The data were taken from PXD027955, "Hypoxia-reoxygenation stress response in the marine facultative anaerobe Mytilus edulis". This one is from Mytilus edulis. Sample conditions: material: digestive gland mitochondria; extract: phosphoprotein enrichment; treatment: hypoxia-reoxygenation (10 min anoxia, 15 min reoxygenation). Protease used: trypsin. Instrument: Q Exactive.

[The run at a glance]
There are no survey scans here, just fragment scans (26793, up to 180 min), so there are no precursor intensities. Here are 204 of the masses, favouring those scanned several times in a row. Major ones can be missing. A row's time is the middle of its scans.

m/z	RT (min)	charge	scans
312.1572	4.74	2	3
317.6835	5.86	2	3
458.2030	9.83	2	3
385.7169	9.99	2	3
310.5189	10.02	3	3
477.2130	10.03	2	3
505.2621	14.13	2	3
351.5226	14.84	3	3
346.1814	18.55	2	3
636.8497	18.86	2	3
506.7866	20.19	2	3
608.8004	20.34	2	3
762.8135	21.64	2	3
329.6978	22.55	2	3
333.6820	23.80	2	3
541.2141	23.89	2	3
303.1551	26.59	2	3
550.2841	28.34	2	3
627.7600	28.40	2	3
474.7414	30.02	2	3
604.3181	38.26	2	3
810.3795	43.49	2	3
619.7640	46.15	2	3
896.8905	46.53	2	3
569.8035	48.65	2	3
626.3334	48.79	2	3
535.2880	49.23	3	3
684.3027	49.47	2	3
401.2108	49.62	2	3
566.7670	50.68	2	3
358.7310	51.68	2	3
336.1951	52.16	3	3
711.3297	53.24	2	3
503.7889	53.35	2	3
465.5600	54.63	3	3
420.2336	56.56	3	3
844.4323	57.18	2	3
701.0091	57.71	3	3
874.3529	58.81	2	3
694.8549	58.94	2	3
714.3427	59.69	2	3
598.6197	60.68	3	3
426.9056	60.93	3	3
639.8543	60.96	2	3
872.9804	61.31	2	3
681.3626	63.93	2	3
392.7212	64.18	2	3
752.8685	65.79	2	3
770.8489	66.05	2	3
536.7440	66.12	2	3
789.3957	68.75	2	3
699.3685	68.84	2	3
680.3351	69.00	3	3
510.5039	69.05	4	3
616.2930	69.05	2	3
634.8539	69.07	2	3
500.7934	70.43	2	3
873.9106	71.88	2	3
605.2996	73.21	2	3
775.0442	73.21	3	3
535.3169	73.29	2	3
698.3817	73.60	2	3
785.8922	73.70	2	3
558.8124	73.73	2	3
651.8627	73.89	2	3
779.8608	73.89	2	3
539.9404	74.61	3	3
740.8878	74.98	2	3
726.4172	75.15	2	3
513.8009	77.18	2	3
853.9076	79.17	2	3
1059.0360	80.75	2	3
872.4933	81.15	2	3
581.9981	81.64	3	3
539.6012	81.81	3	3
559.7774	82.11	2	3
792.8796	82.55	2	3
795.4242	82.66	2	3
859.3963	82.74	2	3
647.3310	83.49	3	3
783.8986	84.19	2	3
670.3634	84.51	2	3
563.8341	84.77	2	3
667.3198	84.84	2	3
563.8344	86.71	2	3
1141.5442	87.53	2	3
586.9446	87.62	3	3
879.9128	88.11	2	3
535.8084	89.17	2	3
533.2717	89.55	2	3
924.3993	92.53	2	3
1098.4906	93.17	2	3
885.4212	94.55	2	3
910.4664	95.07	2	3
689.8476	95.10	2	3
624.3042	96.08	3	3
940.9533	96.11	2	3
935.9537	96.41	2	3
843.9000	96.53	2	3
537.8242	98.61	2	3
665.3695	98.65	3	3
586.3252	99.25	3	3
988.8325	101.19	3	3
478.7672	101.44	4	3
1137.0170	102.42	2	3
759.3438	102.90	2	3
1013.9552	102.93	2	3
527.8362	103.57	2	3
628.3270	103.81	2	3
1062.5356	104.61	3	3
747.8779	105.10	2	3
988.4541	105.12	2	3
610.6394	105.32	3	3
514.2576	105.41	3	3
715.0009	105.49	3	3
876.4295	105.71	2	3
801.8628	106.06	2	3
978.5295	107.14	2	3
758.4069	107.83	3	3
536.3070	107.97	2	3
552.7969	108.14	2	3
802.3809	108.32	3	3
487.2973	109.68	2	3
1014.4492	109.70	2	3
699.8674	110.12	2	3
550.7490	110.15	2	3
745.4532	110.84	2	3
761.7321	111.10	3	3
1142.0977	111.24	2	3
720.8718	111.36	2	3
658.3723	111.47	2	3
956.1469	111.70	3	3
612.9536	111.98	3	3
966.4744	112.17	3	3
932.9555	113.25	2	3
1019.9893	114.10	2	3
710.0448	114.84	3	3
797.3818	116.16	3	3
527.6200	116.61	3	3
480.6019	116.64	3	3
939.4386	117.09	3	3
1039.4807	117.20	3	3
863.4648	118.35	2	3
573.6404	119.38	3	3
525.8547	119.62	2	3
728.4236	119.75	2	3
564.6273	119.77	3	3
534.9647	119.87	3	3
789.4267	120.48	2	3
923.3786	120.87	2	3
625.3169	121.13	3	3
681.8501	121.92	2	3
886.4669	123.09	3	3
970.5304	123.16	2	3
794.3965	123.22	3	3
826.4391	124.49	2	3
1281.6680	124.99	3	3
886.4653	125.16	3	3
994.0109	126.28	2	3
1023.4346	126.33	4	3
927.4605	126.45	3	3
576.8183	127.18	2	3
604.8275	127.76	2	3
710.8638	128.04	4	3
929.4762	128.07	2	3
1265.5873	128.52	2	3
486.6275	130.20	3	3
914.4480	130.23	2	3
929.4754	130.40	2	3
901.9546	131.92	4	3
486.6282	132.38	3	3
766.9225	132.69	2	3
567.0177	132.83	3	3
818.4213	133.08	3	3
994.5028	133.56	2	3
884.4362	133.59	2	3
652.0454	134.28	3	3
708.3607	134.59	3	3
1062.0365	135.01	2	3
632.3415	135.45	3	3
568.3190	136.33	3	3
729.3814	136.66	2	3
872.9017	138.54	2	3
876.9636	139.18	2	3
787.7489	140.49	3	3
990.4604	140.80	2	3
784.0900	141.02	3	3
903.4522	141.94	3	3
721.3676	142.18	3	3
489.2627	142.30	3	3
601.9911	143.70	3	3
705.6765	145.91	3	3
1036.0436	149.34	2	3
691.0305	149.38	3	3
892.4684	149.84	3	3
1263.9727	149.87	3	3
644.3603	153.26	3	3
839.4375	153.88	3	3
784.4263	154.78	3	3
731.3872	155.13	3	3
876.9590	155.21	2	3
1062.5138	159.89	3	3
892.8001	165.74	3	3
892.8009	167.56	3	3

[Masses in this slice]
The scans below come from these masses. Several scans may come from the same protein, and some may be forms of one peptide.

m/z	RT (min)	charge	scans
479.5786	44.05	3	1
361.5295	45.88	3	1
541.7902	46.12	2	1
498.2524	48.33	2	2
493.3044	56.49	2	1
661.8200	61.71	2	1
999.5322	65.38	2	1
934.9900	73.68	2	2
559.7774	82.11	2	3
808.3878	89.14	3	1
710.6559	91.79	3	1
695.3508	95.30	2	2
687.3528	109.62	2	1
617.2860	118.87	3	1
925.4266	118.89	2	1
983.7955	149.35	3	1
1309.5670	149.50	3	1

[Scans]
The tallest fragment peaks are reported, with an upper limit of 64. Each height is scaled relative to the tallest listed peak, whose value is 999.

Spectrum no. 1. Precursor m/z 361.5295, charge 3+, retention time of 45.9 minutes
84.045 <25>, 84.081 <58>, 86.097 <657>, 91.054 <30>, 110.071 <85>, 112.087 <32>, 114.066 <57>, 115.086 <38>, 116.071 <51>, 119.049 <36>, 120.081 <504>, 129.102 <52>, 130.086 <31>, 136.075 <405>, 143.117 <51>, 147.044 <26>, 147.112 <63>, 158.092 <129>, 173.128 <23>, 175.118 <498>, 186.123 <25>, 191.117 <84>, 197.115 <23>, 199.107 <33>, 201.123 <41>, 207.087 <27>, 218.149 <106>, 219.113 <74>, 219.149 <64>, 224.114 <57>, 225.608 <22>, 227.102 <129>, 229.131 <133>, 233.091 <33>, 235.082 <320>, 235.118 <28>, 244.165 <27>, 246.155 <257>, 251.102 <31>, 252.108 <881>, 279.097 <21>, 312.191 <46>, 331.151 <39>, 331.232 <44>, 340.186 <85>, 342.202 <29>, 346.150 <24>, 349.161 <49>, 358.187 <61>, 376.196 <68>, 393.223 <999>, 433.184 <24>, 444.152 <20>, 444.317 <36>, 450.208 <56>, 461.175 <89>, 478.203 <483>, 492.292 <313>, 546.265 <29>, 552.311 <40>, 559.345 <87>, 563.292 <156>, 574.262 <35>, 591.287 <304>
Top hit: NHPEIVFAR (confidence 99%)
Interpreted peaks:
- y1, 175.12
- y2, 246.16
- y3, 393.22
- y3++, 197.12
- y4, 492.29
- b2, 252.11
- b3, 349.16
- b4, 478.20
- b5, 591.29
- y1-NH3, 158.09
- y2-NH3, 229.13
- y3-NH3, 376.20
- b2-NH3, 235.08
- b3-H2O, 331.15
- b4-NH3, 461.18
- b5-NH3, 574.26
- a2, 224.11
- a4, 450.21
- a5, 563.29
- internal FA-CO, 191.12
- internal PE-CO, 199.11
- internal FA, 219.11
- internal PE, 227.10
- internal HP, 235.12
- internal PEI, 340.19
- internal EIV, 342.20
- imm(E-H2O), 84.05
- imm(L/I), 86.10
- imm(H), 110.07
- imm(R-NH3), 112.09
- imm(F), 120.08

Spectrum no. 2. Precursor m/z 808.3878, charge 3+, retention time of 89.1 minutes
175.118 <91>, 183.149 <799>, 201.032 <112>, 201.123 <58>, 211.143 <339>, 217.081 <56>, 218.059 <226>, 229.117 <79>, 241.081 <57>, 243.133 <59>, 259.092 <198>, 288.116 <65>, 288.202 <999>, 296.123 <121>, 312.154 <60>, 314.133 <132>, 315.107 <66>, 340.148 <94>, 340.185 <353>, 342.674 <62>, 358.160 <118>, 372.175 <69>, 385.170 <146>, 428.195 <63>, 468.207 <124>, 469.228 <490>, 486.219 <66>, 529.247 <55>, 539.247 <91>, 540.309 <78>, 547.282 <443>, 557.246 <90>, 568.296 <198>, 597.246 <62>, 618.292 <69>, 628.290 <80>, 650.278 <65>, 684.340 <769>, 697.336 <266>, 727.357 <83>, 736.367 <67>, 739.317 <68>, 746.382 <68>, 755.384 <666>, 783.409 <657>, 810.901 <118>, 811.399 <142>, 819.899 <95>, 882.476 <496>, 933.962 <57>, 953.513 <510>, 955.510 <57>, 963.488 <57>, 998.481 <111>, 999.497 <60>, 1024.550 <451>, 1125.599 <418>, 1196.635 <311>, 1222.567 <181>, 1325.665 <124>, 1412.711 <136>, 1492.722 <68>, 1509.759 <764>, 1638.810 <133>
Top hit: GC(+57.02)PIEEVEPSEATAAVVHGSDLR (confidence 99%)
Interpreted peaks:
- y1, 175.12
- y2, 288.20
- y5, 547.28
- y6, 684.34
- y6++, 342.67
- y7, 783.41
- y8, 882.48
- y9, 953.51
- y10, 1024.55
- y11, 1125.60
- y12, 1196.64
- y13, 1325.67
- y14, 1412.71
- y15, 1509.76
- y15++, 755.38
- y16, 1638.81
- y16++, 819.90
- y18++, 933.96
- y19++, 998.48
- b2, 218.06
- b3, 315.11
- b4, 428.20
- y15-NH3, 1492.72
- y15-H2O++, 746.38
- y16-H2O++, 810.90
- y16-NH3++, 811.40
- internal PI-CO, 183.15
- internal EV-CO, 201.12
- internal PI, 211.14
- internal SE, 217.08
- internal EV, 229.12
- internal EE-H2O, 241.08
- internal IE, 243.13
- internal EE, 259.09
- internal SEA, 288.12
- internal EPS-H2O, 296.12
- internal EPS, 314.13
- internal EEV-H2O, 340.15
- internal PIE, 340.19
- internal EEV, 358.16
- internal IEE, 372.18
- internal PSEA, 385.17
- internal PIEE, 469.23
- internal PSEAT, 486.22
- internal PIEEV, 568.30
- internal PIEEVE, 697.34

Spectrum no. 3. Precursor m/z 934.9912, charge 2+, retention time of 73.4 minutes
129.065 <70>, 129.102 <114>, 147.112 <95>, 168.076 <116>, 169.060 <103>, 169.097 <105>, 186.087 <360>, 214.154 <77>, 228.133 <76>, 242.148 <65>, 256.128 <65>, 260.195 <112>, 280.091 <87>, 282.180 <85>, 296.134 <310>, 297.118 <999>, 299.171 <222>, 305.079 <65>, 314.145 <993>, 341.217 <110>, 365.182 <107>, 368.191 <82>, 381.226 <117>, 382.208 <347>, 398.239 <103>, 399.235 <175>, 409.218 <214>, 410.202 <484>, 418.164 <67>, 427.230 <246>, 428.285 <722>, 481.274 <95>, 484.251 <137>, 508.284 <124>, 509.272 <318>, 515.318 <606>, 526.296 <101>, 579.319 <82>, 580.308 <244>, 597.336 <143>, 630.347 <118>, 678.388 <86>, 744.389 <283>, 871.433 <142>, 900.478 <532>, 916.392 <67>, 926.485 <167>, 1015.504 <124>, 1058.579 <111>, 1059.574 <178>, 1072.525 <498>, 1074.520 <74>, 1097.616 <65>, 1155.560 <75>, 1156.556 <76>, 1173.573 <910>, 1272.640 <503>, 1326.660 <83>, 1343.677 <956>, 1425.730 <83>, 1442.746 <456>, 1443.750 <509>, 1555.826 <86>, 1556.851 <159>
Top hit: QGQIVAVTGDGVNDSPALK (confidence 99%)
Interpreted peaks:
- y1, 147.11
- y2, 260.20
- y4, 428.29
- y5, 515.32
- y6, 630.35
- y7, 744.39
- y9, 900.48
- y10, 1015.50
- y11, 1072.53
- y12, 1173.57
- y13, 1272.64
- y14, 1343.68
- y15, 1442.75
- y16, 1555.83
- b2, 186.09
- b3, 314.15
- b4, 427.23
- b5, 526.30
- b6, 597.34
- y1-H2O, 129.10
- y12-H2O, 1155.56
- y12-NH3, 1156.56
- y14-NH3, 1326.66
- y15-NH3, 1425.73
- b2-H2O, 168.08
- b2-NH3, 169.06
- b3-H2O, 296.13
- b3-NH3, 297.12
- b4-H2O, 409.22
- b4-NH3, 410.20
- b5-H2O, 508.28
- b5-NH3, 509.27
- b6-H2O, 579.32
- b6-NH3, 580.31
- b7-H2O, 678.39
- a4, 399.24
- internal PA, 169.10
- internal QI-CO, 214.15
- internal QI, 242.15
- internal SPA, 256.13
- internal PAL, 282.18
- internal GQI, 299.17
- internal QIV, 341.22
- internal GQIV, 398.24
- y15 iso1, 1443.75

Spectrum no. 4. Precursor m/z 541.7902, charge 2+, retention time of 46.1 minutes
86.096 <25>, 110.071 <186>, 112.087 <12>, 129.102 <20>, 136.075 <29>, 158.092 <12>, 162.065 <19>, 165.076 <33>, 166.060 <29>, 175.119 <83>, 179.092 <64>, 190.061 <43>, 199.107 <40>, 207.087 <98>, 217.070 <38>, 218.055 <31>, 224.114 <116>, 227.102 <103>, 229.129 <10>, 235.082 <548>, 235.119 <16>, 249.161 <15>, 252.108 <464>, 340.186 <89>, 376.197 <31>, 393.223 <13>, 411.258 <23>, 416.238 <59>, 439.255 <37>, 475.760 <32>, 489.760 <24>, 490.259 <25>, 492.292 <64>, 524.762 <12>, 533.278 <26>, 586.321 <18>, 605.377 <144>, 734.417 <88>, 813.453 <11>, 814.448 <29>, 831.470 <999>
Same neutral mass as scan 1, in a different charge state and at about the same time. Recurring here: scan 1's b2, y1, y3 and y4.
Top hit: NHPEIVFAR (confidence 99%)
Interpreted peaks:
- y1, 175.12
- y3, 393.22
- y4, 492.29
- y5, 605.38
- y6, 734.42
- y7, 831.47
- y7++, 416.24
- b2, 252.11
- y1-NH3, 158.09
- y2-NH3, 229.13
- y3-NH3, 376.20
- y7-H2O, 813.45
- y7-NH3, 814.45
- y8-H2O++, 475.76
- b2-NH3, 235.08
- a2, 224.11
- parent-NH3++, 533.28
- internal PE-CO, 199.11
- internal PE, 227.10
- internal HP, 235.12
- internal PEI, 340.19
- internal PEIV, 439.26
- internal PEIVF, 586.32
- imm(L/I), 86.10
- imm(H), 110.07
- imm(R-NH3), 112.09

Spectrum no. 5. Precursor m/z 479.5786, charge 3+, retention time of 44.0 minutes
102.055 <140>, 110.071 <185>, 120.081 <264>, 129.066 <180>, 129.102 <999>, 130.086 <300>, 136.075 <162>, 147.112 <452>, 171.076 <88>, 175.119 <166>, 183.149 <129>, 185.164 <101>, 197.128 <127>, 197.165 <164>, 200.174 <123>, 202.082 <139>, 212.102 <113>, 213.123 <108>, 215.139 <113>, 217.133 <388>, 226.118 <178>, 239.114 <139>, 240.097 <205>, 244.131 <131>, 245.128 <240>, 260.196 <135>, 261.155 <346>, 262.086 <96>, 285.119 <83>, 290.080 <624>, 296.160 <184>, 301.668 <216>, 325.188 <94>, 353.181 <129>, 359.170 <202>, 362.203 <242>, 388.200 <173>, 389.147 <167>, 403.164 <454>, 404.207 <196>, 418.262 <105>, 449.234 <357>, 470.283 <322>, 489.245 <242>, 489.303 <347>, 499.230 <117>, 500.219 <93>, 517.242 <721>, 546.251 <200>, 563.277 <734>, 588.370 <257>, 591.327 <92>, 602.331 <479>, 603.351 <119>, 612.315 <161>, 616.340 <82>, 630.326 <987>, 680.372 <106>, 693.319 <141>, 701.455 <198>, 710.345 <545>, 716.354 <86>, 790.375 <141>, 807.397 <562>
Top hit: KVC(+57.02)EIPFNSTNK (confidence 99%)
Interpreted peaks:
- y1, 147.11
- y2, 261.16
- y3, 362.20
- y4, 449.23
- y5, 563.28
- y6, 710.35
- y7, 807.40
- y7++, 404.21
- b3, 388.20
- b4, 517.24
- b5, 630.33
- y1-H2O, 129.10
- y1-NH3, 130.09
- y2-NH3, 244.13
- y5-NH3, 546.25
- y6-NH3, 693.32
- y7-NH3, 790.38
- b4-H2O, 499.23
- b4-NH3, 500.22
- b5-H2O, 612.32
- a2, 200.17
- a4, 489.25
- a5, 602.33
- internal NS, 202.08
- internal PF-CO, 217.13
- internal PF, 245.13
- internal C(+57.02)E-CO, 262.09
- internal C(+57.02)E, 290.08
- internal PFN, 359.17
- internal VC(+57.02)E, 389.15
- internal C(+57.02)EI, 403.16
- imm(E), 102.06
- imm(F), 120.08

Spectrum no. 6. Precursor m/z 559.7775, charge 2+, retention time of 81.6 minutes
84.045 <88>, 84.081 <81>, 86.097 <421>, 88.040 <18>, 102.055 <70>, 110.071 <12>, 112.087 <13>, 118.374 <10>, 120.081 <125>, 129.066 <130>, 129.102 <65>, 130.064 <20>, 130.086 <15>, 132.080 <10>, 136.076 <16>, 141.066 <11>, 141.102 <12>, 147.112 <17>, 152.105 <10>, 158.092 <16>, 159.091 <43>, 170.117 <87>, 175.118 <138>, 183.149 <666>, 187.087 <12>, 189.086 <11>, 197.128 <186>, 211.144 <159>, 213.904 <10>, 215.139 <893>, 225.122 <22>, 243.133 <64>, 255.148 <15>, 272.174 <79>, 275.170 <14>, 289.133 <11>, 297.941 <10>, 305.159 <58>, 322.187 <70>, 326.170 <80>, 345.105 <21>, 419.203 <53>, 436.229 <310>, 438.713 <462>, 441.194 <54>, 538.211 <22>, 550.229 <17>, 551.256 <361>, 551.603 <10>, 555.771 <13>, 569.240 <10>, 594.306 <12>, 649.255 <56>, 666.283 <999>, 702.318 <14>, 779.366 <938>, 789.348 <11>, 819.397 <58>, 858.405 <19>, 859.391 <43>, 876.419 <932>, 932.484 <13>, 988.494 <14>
Top hit: EIPLDDNFR (confidence 99%)
Interpreted peaks:
- y1, 175.12
- y2, 322.19
- y3, 436.23
- y4, 551.26
- y5, 666.28
- y6, 779.37
- y7, 876.42
- y7++, 438.71
- b2, 243.13
- y1-NH3, 158.09
- y2-NH3, 305.16
- y3-NH3, 419.20
- y5-NH3, 649.26
- y7-H2O, 858.41
- y7-NH3, 859.39
- b2-H2O, 225.12
- a1, 102.06
- a2, 215.14
- internal IP-CO, 183.15
- internal IP, 211.14
- internal PLD, 326.17
- internal DDN, 345.11
- internal PLDD, 441.19
- imm(E-H2O), 84.05
- imm(L/I), 86.10
- imm(D), 88.04
- imm(R-NH3), 112.09
- imm(F), 120.08

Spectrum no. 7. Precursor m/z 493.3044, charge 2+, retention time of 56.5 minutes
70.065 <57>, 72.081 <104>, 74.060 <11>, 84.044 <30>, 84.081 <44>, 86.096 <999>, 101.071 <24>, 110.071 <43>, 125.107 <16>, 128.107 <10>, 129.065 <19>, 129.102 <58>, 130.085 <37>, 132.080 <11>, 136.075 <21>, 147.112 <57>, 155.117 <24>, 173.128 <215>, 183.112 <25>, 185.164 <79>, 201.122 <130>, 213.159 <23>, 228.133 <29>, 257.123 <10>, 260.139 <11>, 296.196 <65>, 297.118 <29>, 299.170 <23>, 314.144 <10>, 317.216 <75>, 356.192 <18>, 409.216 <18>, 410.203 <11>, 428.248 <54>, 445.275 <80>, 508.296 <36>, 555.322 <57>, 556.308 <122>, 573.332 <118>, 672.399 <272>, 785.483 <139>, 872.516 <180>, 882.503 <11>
Top hit: LSIVQQGLK (confidence 99%)
Interpreted peaks:
- y1, 147.11
- y3, 317.22
- y4, 445.28
- y5, 573.33
- y6, 672.40
- y7, 785.48
- y8, 872.52
- b2, 201.12
- y1-H2O, 129.10
- y1-NH3, 130.09
- y4-NH3, 428.25
- y5-NH3, 556.31
- b2-H2O, 183.11
- b3-H2O, 296.20
- a2, 173.13
- internal IV-CO, 185.16
- internal IV, 213.16
- internal VQ, 228.13
- internal QQ, 257.12
- internal QGL, 299.17
- internal QQG, 314.14
- internal VQQ, 356.19
- imm(V), 72.08
- imm(Q-NH3), 84.04
- imm(K-NH3), 84.08
- imm(L/I), 86.10
- imm(Q), 101.07

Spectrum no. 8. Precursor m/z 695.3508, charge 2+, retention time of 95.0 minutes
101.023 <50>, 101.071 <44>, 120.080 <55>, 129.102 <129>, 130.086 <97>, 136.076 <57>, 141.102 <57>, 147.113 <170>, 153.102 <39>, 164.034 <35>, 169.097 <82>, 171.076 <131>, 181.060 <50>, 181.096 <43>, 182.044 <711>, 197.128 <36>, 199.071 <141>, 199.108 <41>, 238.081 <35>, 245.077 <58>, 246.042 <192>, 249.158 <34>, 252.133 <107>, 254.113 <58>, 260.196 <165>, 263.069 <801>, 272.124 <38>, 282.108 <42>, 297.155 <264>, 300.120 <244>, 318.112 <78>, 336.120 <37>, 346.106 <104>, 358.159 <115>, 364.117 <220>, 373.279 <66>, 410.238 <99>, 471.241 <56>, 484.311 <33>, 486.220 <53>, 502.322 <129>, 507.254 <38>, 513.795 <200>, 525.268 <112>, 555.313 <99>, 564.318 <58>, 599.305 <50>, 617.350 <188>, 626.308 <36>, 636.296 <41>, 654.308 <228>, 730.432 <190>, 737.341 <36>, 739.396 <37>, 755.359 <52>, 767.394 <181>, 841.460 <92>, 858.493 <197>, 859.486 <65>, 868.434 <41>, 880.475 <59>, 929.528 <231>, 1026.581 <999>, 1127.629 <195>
Top hit: DM(+15.99)TPAQIDEILK (confidence 99%)
Interpreted peaks:
- y1, 147.11
- y2, 260.20
- y3, 373.28
- y4, 502.32
- y5, 617.35
- y6, 730.43
- y7, 858.49
- y8, 929.53
- y9, 1026.58
- y9++, 513.80
- y10, 1127.63
- y10++, 564.32
- b2, 263.07
- b3, 364.12
- y1-H2O, 129.10
- y1-NH3, 130.09
- y4-H2O, 484.31
- y7-NH3, 841.46
- y10-H2O++, 555.31
- b2-CH4SO, 199.07
- b3-CH4SO, 300.12
- b3-H2O, 346.11
- a3, 336.12
- internal PA-CO, 141.10
- internal PA, 169.10
- internal TP-H2O, 181.10
- internal TP, 199.11
- internal DE, 245.08
- internal PAQ, 297.16
- internal IDE, 358.16
- internal PAQI, 410.24
- internal IDEI, 471.24
- internal QIDE, 486.22
- internal PAQID, 525.27
- internal PAQIDE, 654.31
- imm(Q), 101.07

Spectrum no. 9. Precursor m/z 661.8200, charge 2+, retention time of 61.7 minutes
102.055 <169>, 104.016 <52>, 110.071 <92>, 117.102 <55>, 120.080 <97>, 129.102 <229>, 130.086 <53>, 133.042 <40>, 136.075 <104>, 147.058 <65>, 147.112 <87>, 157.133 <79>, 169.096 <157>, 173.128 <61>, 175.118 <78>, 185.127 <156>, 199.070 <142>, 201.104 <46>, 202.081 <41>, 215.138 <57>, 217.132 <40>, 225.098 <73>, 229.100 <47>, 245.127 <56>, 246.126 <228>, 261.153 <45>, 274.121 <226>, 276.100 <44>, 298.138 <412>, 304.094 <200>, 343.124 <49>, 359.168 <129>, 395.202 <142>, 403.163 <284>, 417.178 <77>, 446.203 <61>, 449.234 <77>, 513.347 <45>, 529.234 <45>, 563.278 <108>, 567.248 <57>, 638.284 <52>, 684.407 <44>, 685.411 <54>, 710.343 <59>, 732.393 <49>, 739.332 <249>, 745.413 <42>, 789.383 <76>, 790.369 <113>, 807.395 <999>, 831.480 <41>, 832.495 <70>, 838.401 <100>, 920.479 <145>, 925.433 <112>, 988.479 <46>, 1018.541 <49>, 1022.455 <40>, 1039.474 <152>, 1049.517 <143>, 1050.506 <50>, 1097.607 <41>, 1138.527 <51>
Relative to scan 5, the neutral mass is about 114.09 Da lighter. Shared peaks include scan 5's y1, y2, y4, y5, y6 and y7. Shifted by that mass: that scan's b4 to 403.16 (b3 here).
Top hit: VC(+71.04)EIPFNSTNK (confidence 75%)
Interpreted peaks:
- y1, 147.11
- y2, 261.15
- y4, 449.23
- y5, 563.28
- y6, 710.34
- y7, 807.40
- y8, 920.48
- y9, 1049.52
- b2, 274.12
- b3, 403.16
- y1-H2O, 129.10
- y1-NH3, 130.09
- y7-H2O, 789.38
- y7-NH3, 790.37
- a2, 246.13
- internal NS, 202.08
- internal PF-CO, 217.13
- internal PF, 245.13
- internal C(+71.04)E-CO, 276.10
- internal C(+71.04)E, 304.09
- internal PFN, 359.17
- internal C(+71.04)EI, 417.18
- internal PFNS, 446.20
- imm(E), 102.06
- imm(F), 120.08

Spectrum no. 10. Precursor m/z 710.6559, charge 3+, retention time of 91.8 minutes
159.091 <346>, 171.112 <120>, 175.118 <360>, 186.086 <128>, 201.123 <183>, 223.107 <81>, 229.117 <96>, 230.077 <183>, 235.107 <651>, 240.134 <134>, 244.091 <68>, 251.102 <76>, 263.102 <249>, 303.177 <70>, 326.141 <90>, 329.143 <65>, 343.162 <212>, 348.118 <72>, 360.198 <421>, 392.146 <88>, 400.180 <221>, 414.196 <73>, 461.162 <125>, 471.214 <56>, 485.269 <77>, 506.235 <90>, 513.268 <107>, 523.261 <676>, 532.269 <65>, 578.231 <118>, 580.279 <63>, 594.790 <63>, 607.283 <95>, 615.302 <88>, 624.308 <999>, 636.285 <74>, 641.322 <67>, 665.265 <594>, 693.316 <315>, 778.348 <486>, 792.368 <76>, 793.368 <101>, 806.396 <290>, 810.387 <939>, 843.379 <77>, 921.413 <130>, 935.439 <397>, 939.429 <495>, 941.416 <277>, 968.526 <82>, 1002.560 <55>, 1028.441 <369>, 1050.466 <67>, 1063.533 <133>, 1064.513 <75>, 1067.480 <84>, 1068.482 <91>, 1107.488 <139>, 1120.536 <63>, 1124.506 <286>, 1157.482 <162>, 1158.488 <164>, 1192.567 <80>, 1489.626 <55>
Top hit: AVNDLQDSYGQEWTYGQR (confidence 99%)
Interpreted peaks:
- y1, 175.12
- y2, 303.18
- y3, 360.20
- y4, 523.26
- y5, 624.31
- y6, 810.39
- y7, 939.43
- y8, 1067.48
- y9, 1124.51
- y12, 1489.63
- b2, 171.11
- b4, 400.18
- b5, 513.27
- b6, 641.32
- b8, 843.38
- y4-NH3, 506.24
- y5-NH3, 607.28
- y7-H2O, 921.41
- y8-NH3, 1050.47
- y9-NH3, 1107.49
- a5, 485.27
- internal GQ, 186.09
- internal DL-CO, 201.12
- internal SY-CO, 223.11
- internal DL, 229.12
- internal ND, 230.08
- internal QD, 244.09
- internal SY, 251.10
- internal VND, 329.14
- internal NDL, 343.16
- internal NDLQ, 471.21
- imm(W), 159.09
- y8 iso1, 1068.48

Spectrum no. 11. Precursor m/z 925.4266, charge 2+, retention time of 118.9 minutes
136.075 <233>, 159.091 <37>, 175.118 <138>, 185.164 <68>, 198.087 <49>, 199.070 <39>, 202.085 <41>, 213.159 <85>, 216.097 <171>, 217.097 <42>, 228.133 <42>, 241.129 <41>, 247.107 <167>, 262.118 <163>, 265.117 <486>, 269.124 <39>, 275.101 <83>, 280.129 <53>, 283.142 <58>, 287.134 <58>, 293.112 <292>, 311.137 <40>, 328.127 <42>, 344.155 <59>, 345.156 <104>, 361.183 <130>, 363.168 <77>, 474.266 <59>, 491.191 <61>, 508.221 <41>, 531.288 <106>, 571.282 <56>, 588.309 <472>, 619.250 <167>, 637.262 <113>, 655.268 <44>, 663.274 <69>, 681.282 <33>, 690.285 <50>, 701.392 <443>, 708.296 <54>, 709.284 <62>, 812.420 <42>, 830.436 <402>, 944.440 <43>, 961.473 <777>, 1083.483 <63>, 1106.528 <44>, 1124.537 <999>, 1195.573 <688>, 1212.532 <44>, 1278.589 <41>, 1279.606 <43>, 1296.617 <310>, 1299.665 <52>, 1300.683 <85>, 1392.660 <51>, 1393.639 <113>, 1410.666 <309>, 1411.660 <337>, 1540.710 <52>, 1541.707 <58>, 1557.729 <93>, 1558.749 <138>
Top hit: EYFNTAYMELGGLGER (confidence 99%)
Interpreted peaks:
- y1, 175.12
- y3, 361.18
- y4, 474.27
- y5, 531.29
- y6, 588.31
- y7, 701.39
- y8, 830.44
- y9, 961.47
- y10, 1124.54
- y11, 1195.57
- y12, 1296.62
- y13, 1410.67
- y14, 1557.73
- b2, 293.11
- b5, 655.27
- y2-NH3, 287.13
- y3-NH3, 344.16
- y6-NH3, 571.28
- y8-H2O, 812.42
- y9-NH3, 944.44
- y10-H2O, 1106.53
- y12-NH3, 1279.61
- y13-H2O, 1392.66
- y13-NH3, 1393.64
- y14-NH3, 1540.71
- b2-H2O, 275.10
- b5-H2O, 637.26
- b6-H2O, 708.30
- b6-NH3, 709.28
- a2, 265.12
- internal NT-H2O, 198.09
- internal NT, 216.10
- internal LGG, 228.13
- internal FN, 262.12
- internal YF-CO, 283.14
- internal YF, 311.14
- internal FNT-H2O, 345.16
- internal FNT, 363.17
- imm(Y), 136.08
- y13 iso1, 1411.66
- y14-NH3 iso1, 1541.71

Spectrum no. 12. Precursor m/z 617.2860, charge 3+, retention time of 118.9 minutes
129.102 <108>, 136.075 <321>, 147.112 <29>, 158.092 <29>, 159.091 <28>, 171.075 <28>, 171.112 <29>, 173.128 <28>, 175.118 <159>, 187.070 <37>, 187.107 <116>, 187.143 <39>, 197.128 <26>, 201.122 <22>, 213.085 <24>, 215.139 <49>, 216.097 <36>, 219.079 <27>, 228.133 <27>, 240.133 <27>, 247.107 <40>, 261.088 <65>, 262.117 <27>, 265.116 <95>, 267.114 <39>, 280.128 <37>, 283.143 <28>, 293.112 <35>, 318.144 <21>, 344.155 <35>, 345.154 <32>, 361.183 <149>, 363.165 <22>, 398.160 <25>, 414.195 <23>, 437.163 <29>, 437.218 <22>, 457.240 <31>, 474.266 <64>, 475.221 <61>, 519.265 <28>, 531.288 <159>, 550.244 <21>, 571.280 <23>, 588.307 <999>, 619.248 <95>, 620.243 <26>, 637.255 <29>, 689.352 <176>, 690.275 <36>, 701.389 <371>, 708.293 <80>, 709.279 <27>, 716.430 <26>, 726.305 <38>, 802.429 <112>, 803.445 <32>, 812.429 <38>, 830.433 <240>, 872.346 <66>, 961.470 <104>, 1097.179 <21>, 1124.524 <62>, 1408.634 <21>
The same neutral mass as scan 11, at another charge and at about the same time. The peaks in common include scan 11's y3, y4, y5, y6, y7, y8, y9 and y10.
Top hit: EYFNTAYMELGGLGER (confidence 99%)
Interpreted peaks:
- y1, 175.12
- y3, 361.18
- y4, 474.27
- y5, 531.29
- y6, 588.31
- y7, 701.39
- y8, 830.43
- y9, 961.47
- y10, 1124.52
- b2, 293.11
- b6, 726.31
- y1-NH3, 158.09
- y3-NH3, 344.16
- y4-NH3, 457.24
- y6-NH3, 571.28
- y8-H2O, 812.43
- b5-H2O, 637.26
- b6-H2O, 708.29
- b6-NH3, 709.28
- b7-NH3, 872.35
- a2, 265.12
- internal LG, 171.11
- internal GE, 187.07
- internal NT, 216.10
- internal LGG, 228.13
- internal ME, 261.09
- internal FN, 262.12
- internal FNT-H2O, 345.15
- internal FNT, 363.17
- imm(Y), 136.08

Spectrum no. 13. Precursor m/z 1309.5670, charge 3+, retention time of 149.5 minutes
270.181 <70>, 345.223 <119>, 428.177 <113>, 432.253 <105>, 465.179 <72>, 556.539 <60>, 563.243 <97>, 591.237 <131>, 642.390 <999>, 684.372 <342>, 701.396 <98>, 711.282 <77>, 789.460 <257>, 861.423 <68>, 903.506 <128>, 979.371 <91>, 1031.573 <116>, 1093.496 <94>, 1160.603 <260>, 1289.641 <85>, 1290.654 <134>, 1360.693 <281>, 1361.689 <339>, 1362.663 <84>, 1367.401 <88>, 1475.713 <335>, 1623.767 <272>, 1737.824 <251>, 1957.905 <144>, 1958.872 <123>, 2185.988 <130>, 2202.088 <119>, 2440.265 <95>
Top hit: VLGFC(+57.02)DYFM(+15.99)PSDQYPMGYN(+0.98)FDAEEQNFPLSGLR selected as M+2 (confidence 90%)
Interpreted peaks:
- y3, 345.22
- y4, 432.25
- y6, 642.39
- y7, 789.46
- y8, 903.51
- y9, 1031.57
- y10, 1160.60
- y11, 1289.64
- y12, 1360.69
- y13, 1475.71
- y15, 1737.82
- y17, 1957.91
- y19, 2185.99
- y19++, 1093.50
- b3, 270.18
- internal PSDQ, 428.18
- internal PSDQY, 591.24
- internal PMGYN(+0.98)F, 711.28
- y11 iso1, 1290.65
- y12 iso1, 1361.69

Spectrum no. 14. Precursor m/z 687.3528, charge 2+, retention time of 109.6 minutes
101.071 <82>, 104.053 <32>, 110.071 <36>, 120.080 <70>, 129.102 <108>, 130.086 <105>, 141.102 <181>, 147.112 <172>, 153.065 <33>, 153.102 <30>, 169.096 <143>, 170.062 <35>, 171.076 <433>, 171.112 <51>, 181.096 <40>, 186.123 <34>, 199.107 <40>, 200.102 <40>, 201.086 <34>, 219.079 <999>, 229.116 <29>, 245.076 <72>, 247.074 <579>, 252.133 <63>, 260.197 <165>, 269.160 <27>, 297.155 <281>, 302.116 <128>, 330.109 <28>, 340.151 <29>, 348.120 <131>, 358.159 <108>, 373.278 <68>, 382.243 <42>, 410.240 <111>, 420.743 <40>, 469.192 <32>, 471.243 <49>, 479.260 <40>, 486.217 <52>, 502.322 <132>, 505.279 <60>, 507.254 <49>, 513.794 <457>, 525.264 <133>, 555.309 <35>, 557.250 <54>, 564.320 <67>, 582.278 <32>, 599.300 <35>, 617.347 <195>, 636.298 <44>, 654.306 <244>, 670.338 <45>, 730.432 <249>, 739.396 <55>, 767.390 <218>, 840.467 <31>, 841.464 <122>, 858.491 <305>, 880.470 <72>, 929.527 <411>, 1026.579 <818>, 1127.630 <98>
Compared with scan 8, this peptide measures about 16.00 Da lighter. The peaks in common include that scan's y5, y6, y7, y8, y9, y9++, y10 and y10++. Shifted by that mass: that scan's b2 to 247.07, b3 to 348.12.
Top hit: DMTPAQIDEILK (confidence 99%)
Interpreted peaks:
- y1, 147.11
- y2, 260.20
- y3, 373.28
- y4, 502.32
- y5, 617.35
- y6, 730.43
- y7, 858.49
- y8, 929.53
- y9, 1026.58
- y9++, 513.79
- y10, 1127.63
- y10++, 564.32
- b2, 247.07
- b3, 348.12
- y1-H2O, 129.10
- y1-NH3, 130.09
- y7-NH3, 841.46
- y7-H2O++, 420.74
- y9-NH3++, 505.28
- y10-H2O++, 555.31
- b3-H2O, 330.11
- a2, 219.08
- internal PA-CO, 141.10
- internal PA, 169.10
- internal TP-CO, 171.11
- internal TP-H2O, 181.10
- internal TP, 199.11
- internal AQ, 200.10
- internal ID, 229.12
- internal DE, 245.08
- internal PAQ, 297.16
- internal IDE-H2O, 340.15
- internal IDE, 358.16
- internal PAQI, 410.24
- internal IDEI, 471.24
- internal QIDE, 486.22
- internal PAQID, 525.26
- internal PAQIDE, 654.31
- imm(Q), 101.07
- imm(M), 104.05

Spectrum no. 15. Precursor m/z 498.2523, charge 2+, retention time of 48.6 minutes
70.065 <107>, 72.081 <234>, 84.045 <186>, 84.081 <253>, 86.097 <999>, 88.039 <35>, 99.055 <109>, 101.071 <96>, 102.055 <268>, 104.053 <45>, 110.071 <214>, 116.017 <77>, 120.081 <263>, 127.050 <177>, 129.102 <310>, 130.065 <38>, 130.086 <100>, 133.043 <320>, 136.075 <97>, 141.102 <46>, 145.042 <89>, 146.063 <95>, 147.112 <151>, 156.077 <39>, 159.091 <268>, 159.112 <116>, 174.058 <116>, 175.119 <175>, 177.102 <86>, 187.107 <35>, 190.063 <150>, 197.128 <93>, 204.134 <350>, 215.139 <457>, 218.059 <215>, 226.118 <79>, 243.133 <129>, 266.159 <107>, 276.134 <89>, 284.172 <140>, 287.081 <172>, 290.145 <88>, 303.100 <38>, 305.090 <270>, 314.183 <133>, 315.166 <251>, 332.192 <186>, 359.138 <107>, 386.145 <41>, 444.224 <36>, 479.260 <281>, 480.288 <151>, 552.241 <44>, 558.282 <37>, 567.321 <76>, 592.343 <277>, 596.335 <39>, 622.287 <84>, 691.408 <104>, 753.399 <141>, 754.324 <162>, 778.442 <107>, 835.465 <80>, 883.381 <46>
Top hit: C(+57.02)GSVLFQGK (confidence 99%)
Interpreted peaks:
- y1, 147.11
- y2, 204.13
- y3, 332.19
- y4, 479.26
- y5, 592.34
- y6, 691.41
- y7, 778.44
- y8, 835.47
- b2, 218.06
- b3, 305.09
- y1-H2O, 129.10
- y1-NH3, 130.09
- y2-NH3, 187.11
- y3-H2O, 314.18
- y3-NH3, 315.17
- b3-H2O, 287.08
- b4-H2O, 386.15
- a1, 133.04
- a2, 190.06
- internal FQ, 276.13
- imm(V), 72.08
- imm(Q-NH3), 84.05
- imm(K-NH3), 84.08
- imm(L/I), 86.10
- imm(Q), 101.07
- imm(F), 120.08

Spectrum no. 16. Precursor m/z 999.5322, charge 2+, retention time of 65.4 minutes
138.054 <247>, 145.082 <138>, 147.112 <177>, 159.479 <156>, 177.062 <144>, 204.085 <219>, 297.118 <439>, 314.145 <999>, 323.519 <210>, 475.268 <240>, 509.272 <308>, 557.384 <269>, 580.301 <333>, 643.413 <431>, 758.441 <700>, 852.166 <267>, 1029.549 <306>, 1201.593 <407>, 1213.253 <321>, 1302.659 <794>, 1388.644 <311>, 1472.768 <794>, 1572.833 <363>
Against scan 3, this peptide measures about 129.08 Da heavier. The peaks in common include that scan's b3 and y1. Shifted by that mass: scan 3's y9 to 1029.55 (y10 here), y11 to 1201.59 (y12 here), y12 to 1302.66 (y13 here), y14 to 1472.77 (y15 here).
Top hit: QGQIVAVTGDGVN(+0.98)DSPALKK (confidence 90%)
Interpreted peaks:
- y1, 147.11
- y6, 643.41
- y7, 758.44
- y10, 1029.55
- y12, 1201.59
- y13, 1302.66
- y15, 1472.77
- b3, 314.15
- b3-NH3, 297.12
- b5-NH3, 509.27
- b6-NH3, 580.30

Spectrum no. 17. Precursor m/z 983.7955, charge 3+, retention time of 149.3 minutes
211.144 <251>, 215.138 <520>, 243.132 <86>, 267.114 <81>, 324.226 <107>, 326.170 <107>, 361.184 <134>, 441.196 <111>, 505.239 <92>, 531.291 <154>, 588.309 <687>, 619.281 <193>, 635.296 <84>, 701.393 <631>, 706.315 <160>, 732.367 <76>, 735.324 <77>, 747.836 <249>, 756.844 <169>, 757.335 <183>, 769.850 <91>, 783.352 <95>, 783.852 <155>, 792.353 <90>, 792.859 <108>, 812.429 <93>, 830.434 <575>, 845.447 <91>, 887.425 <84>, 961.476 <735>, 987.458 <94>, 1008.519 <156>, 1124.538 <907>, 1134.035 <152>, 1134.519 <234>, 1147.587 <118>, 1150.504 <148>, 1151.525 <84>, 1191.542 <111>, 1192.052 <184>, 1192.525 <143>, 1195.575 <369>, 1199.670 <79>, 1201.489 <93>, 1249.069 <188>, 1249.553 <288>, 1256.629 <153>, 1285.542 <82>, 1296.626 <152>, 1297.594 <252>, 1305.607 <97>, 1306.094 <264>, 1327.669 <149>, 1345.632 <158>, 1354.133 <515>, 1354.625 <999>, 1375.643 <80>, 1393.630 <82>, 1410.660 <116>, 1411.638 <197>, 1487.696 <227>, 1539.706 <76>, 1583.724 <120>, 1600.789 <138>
Relative to scan 11, this peptide measures about 1099.53 Da heavier. The peaks in common include scan 11's y6, y7, y8, y9, y10, y11, y12 and y13.
Top hit: EIPLDDNFREYFNTAYMELGGLGER (confidence 99%)
Interpreted peaks:
- y3, 361.18
- y5, 531.29
- y6, 588.31
- y7, 701.39
- y8, 830.43
- y9, 961.48
- y10, 1124.54
- y11, 1195.58
- y12, 1296.63
- y13, 1410.66
- y19++, 1134.04
- y20++, 1191.54
- y21++, 1249.07
- y22++, 1305.61
- y23++, 1354.13
- b2, 243.13
- b12, 1539.71
- y8-H2O, 812.43
- y13-NH3, 1393.63
- a2, 215.14
- internal IP, 211.14
- internal IPL, 324.23
- internal PLD, 326.17
- internal PLDD, 441.20
- y20++ iso1, 1192.05
- y23++ iso1, 1354.63

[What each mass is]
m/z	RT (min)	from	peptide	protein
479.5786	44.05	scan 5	KVC(+57.02)EIPFNSTNK	Sodium/potassium-transporting ATPase subunit alpha (A0A8S3QQF6)
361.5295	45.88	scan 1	NHPEIVFAR	Sodium/potassium-transporting ATPase subunit alpha (A0A8S3QQF6)
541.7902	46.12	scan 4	NHPEIVFAR	Sodium/potassium-transporting ATPase subunit alpha (A0A8S3QQF6)
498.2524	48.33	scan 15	C(+57.02)GSVLFQGK	Sodium/potassium-transporting ATPase subunit alpha (A0A8S3QQF6)
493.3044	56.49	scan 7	LSIVQQGLK	Sodium/potassium-transporting ATPase subunit alpha (A0A8S3QQF6)
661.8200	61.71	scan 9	VC(+71.04)EIPFNSTNK (uncertain)	Sodium/potassium-transporting ATPase subunit alpha (A0A8S3QQF6), if the peptide is right
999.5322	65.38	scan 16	QGQIVAVTGDGVN(+0.98)DSPALKK	Sodium/potassium-transporting ATPase subunit alpha (A0A8S3QQF6)
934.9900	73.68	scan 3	QGQIVAVTGDGVNDSPALK	Sodium/potassium-transporting ATPase subunit alpha (A0A8S3QQF6)
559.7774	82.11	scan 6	EIPLDDNFR	Sodium/potassium-transporting ATPase subunit alpha (A0A8S3QQF6)
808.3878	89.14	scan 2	GC(+57.02)PIEEVEPSEATAAVVHGSDLR	Sodium/potassium-transporting ATPase subunit alpha (A0A8S3QQF6)
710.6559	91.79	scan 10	AVNDLQDSYGQEWTYGQR	Sodium/potassium-transporting ATPase subunit alpha (A0A8S3QQF6)
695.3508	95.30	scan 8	DM(+15.99)TPAQIDEILK	Sodium/potassium-transporting ATPase subunit alpha (A0A8S3QQF6)
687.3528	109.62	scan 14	DMTPAQIDEILK	Sodium/potassium-transporting ATPase subunit alpha (A0A8S3QQF6)
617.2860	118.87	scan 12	EYFNTAYMELGGLGER	Sodium/potassium-transporting ATPase subunit alpha (A0A8S3QQF6)
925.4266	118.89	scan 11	EYFNTAYMELGGLGER	Sodium/potassium-transporting ATPase subunit alpha (A0A8S3QQF6)
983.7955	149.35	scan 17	EIPLDDNFREYFNTAYMELGGLGER	Sodium/potassium-transporting ATPase subunit alpha (A0A8S3QQF6)
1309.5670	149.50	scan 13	VLGFC(+57.02)DYFM(+15.99)PSDQYPMGYN(+0.98)FDAEEQNFPLSGLR selected as M+2	Sodium/potassium-transporting ATPase subunit alpha (A0A8S3QQF6)

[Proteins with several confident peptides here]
- Scans 1, 2, 3, 4, 5, 6, 7, 8, 10, 11, 12, 13, 14, 15, 16 and 17: 13 peptides of Sodium/potassium-transporting ATPase subunit alpha (MEDL_12632, A0A8S3QQF6). These scans cover residues 486-497, 528-594, 659-702, 718-737, 904-921 and 952-960 of its 1033 residues. Scan 9 may belong here too.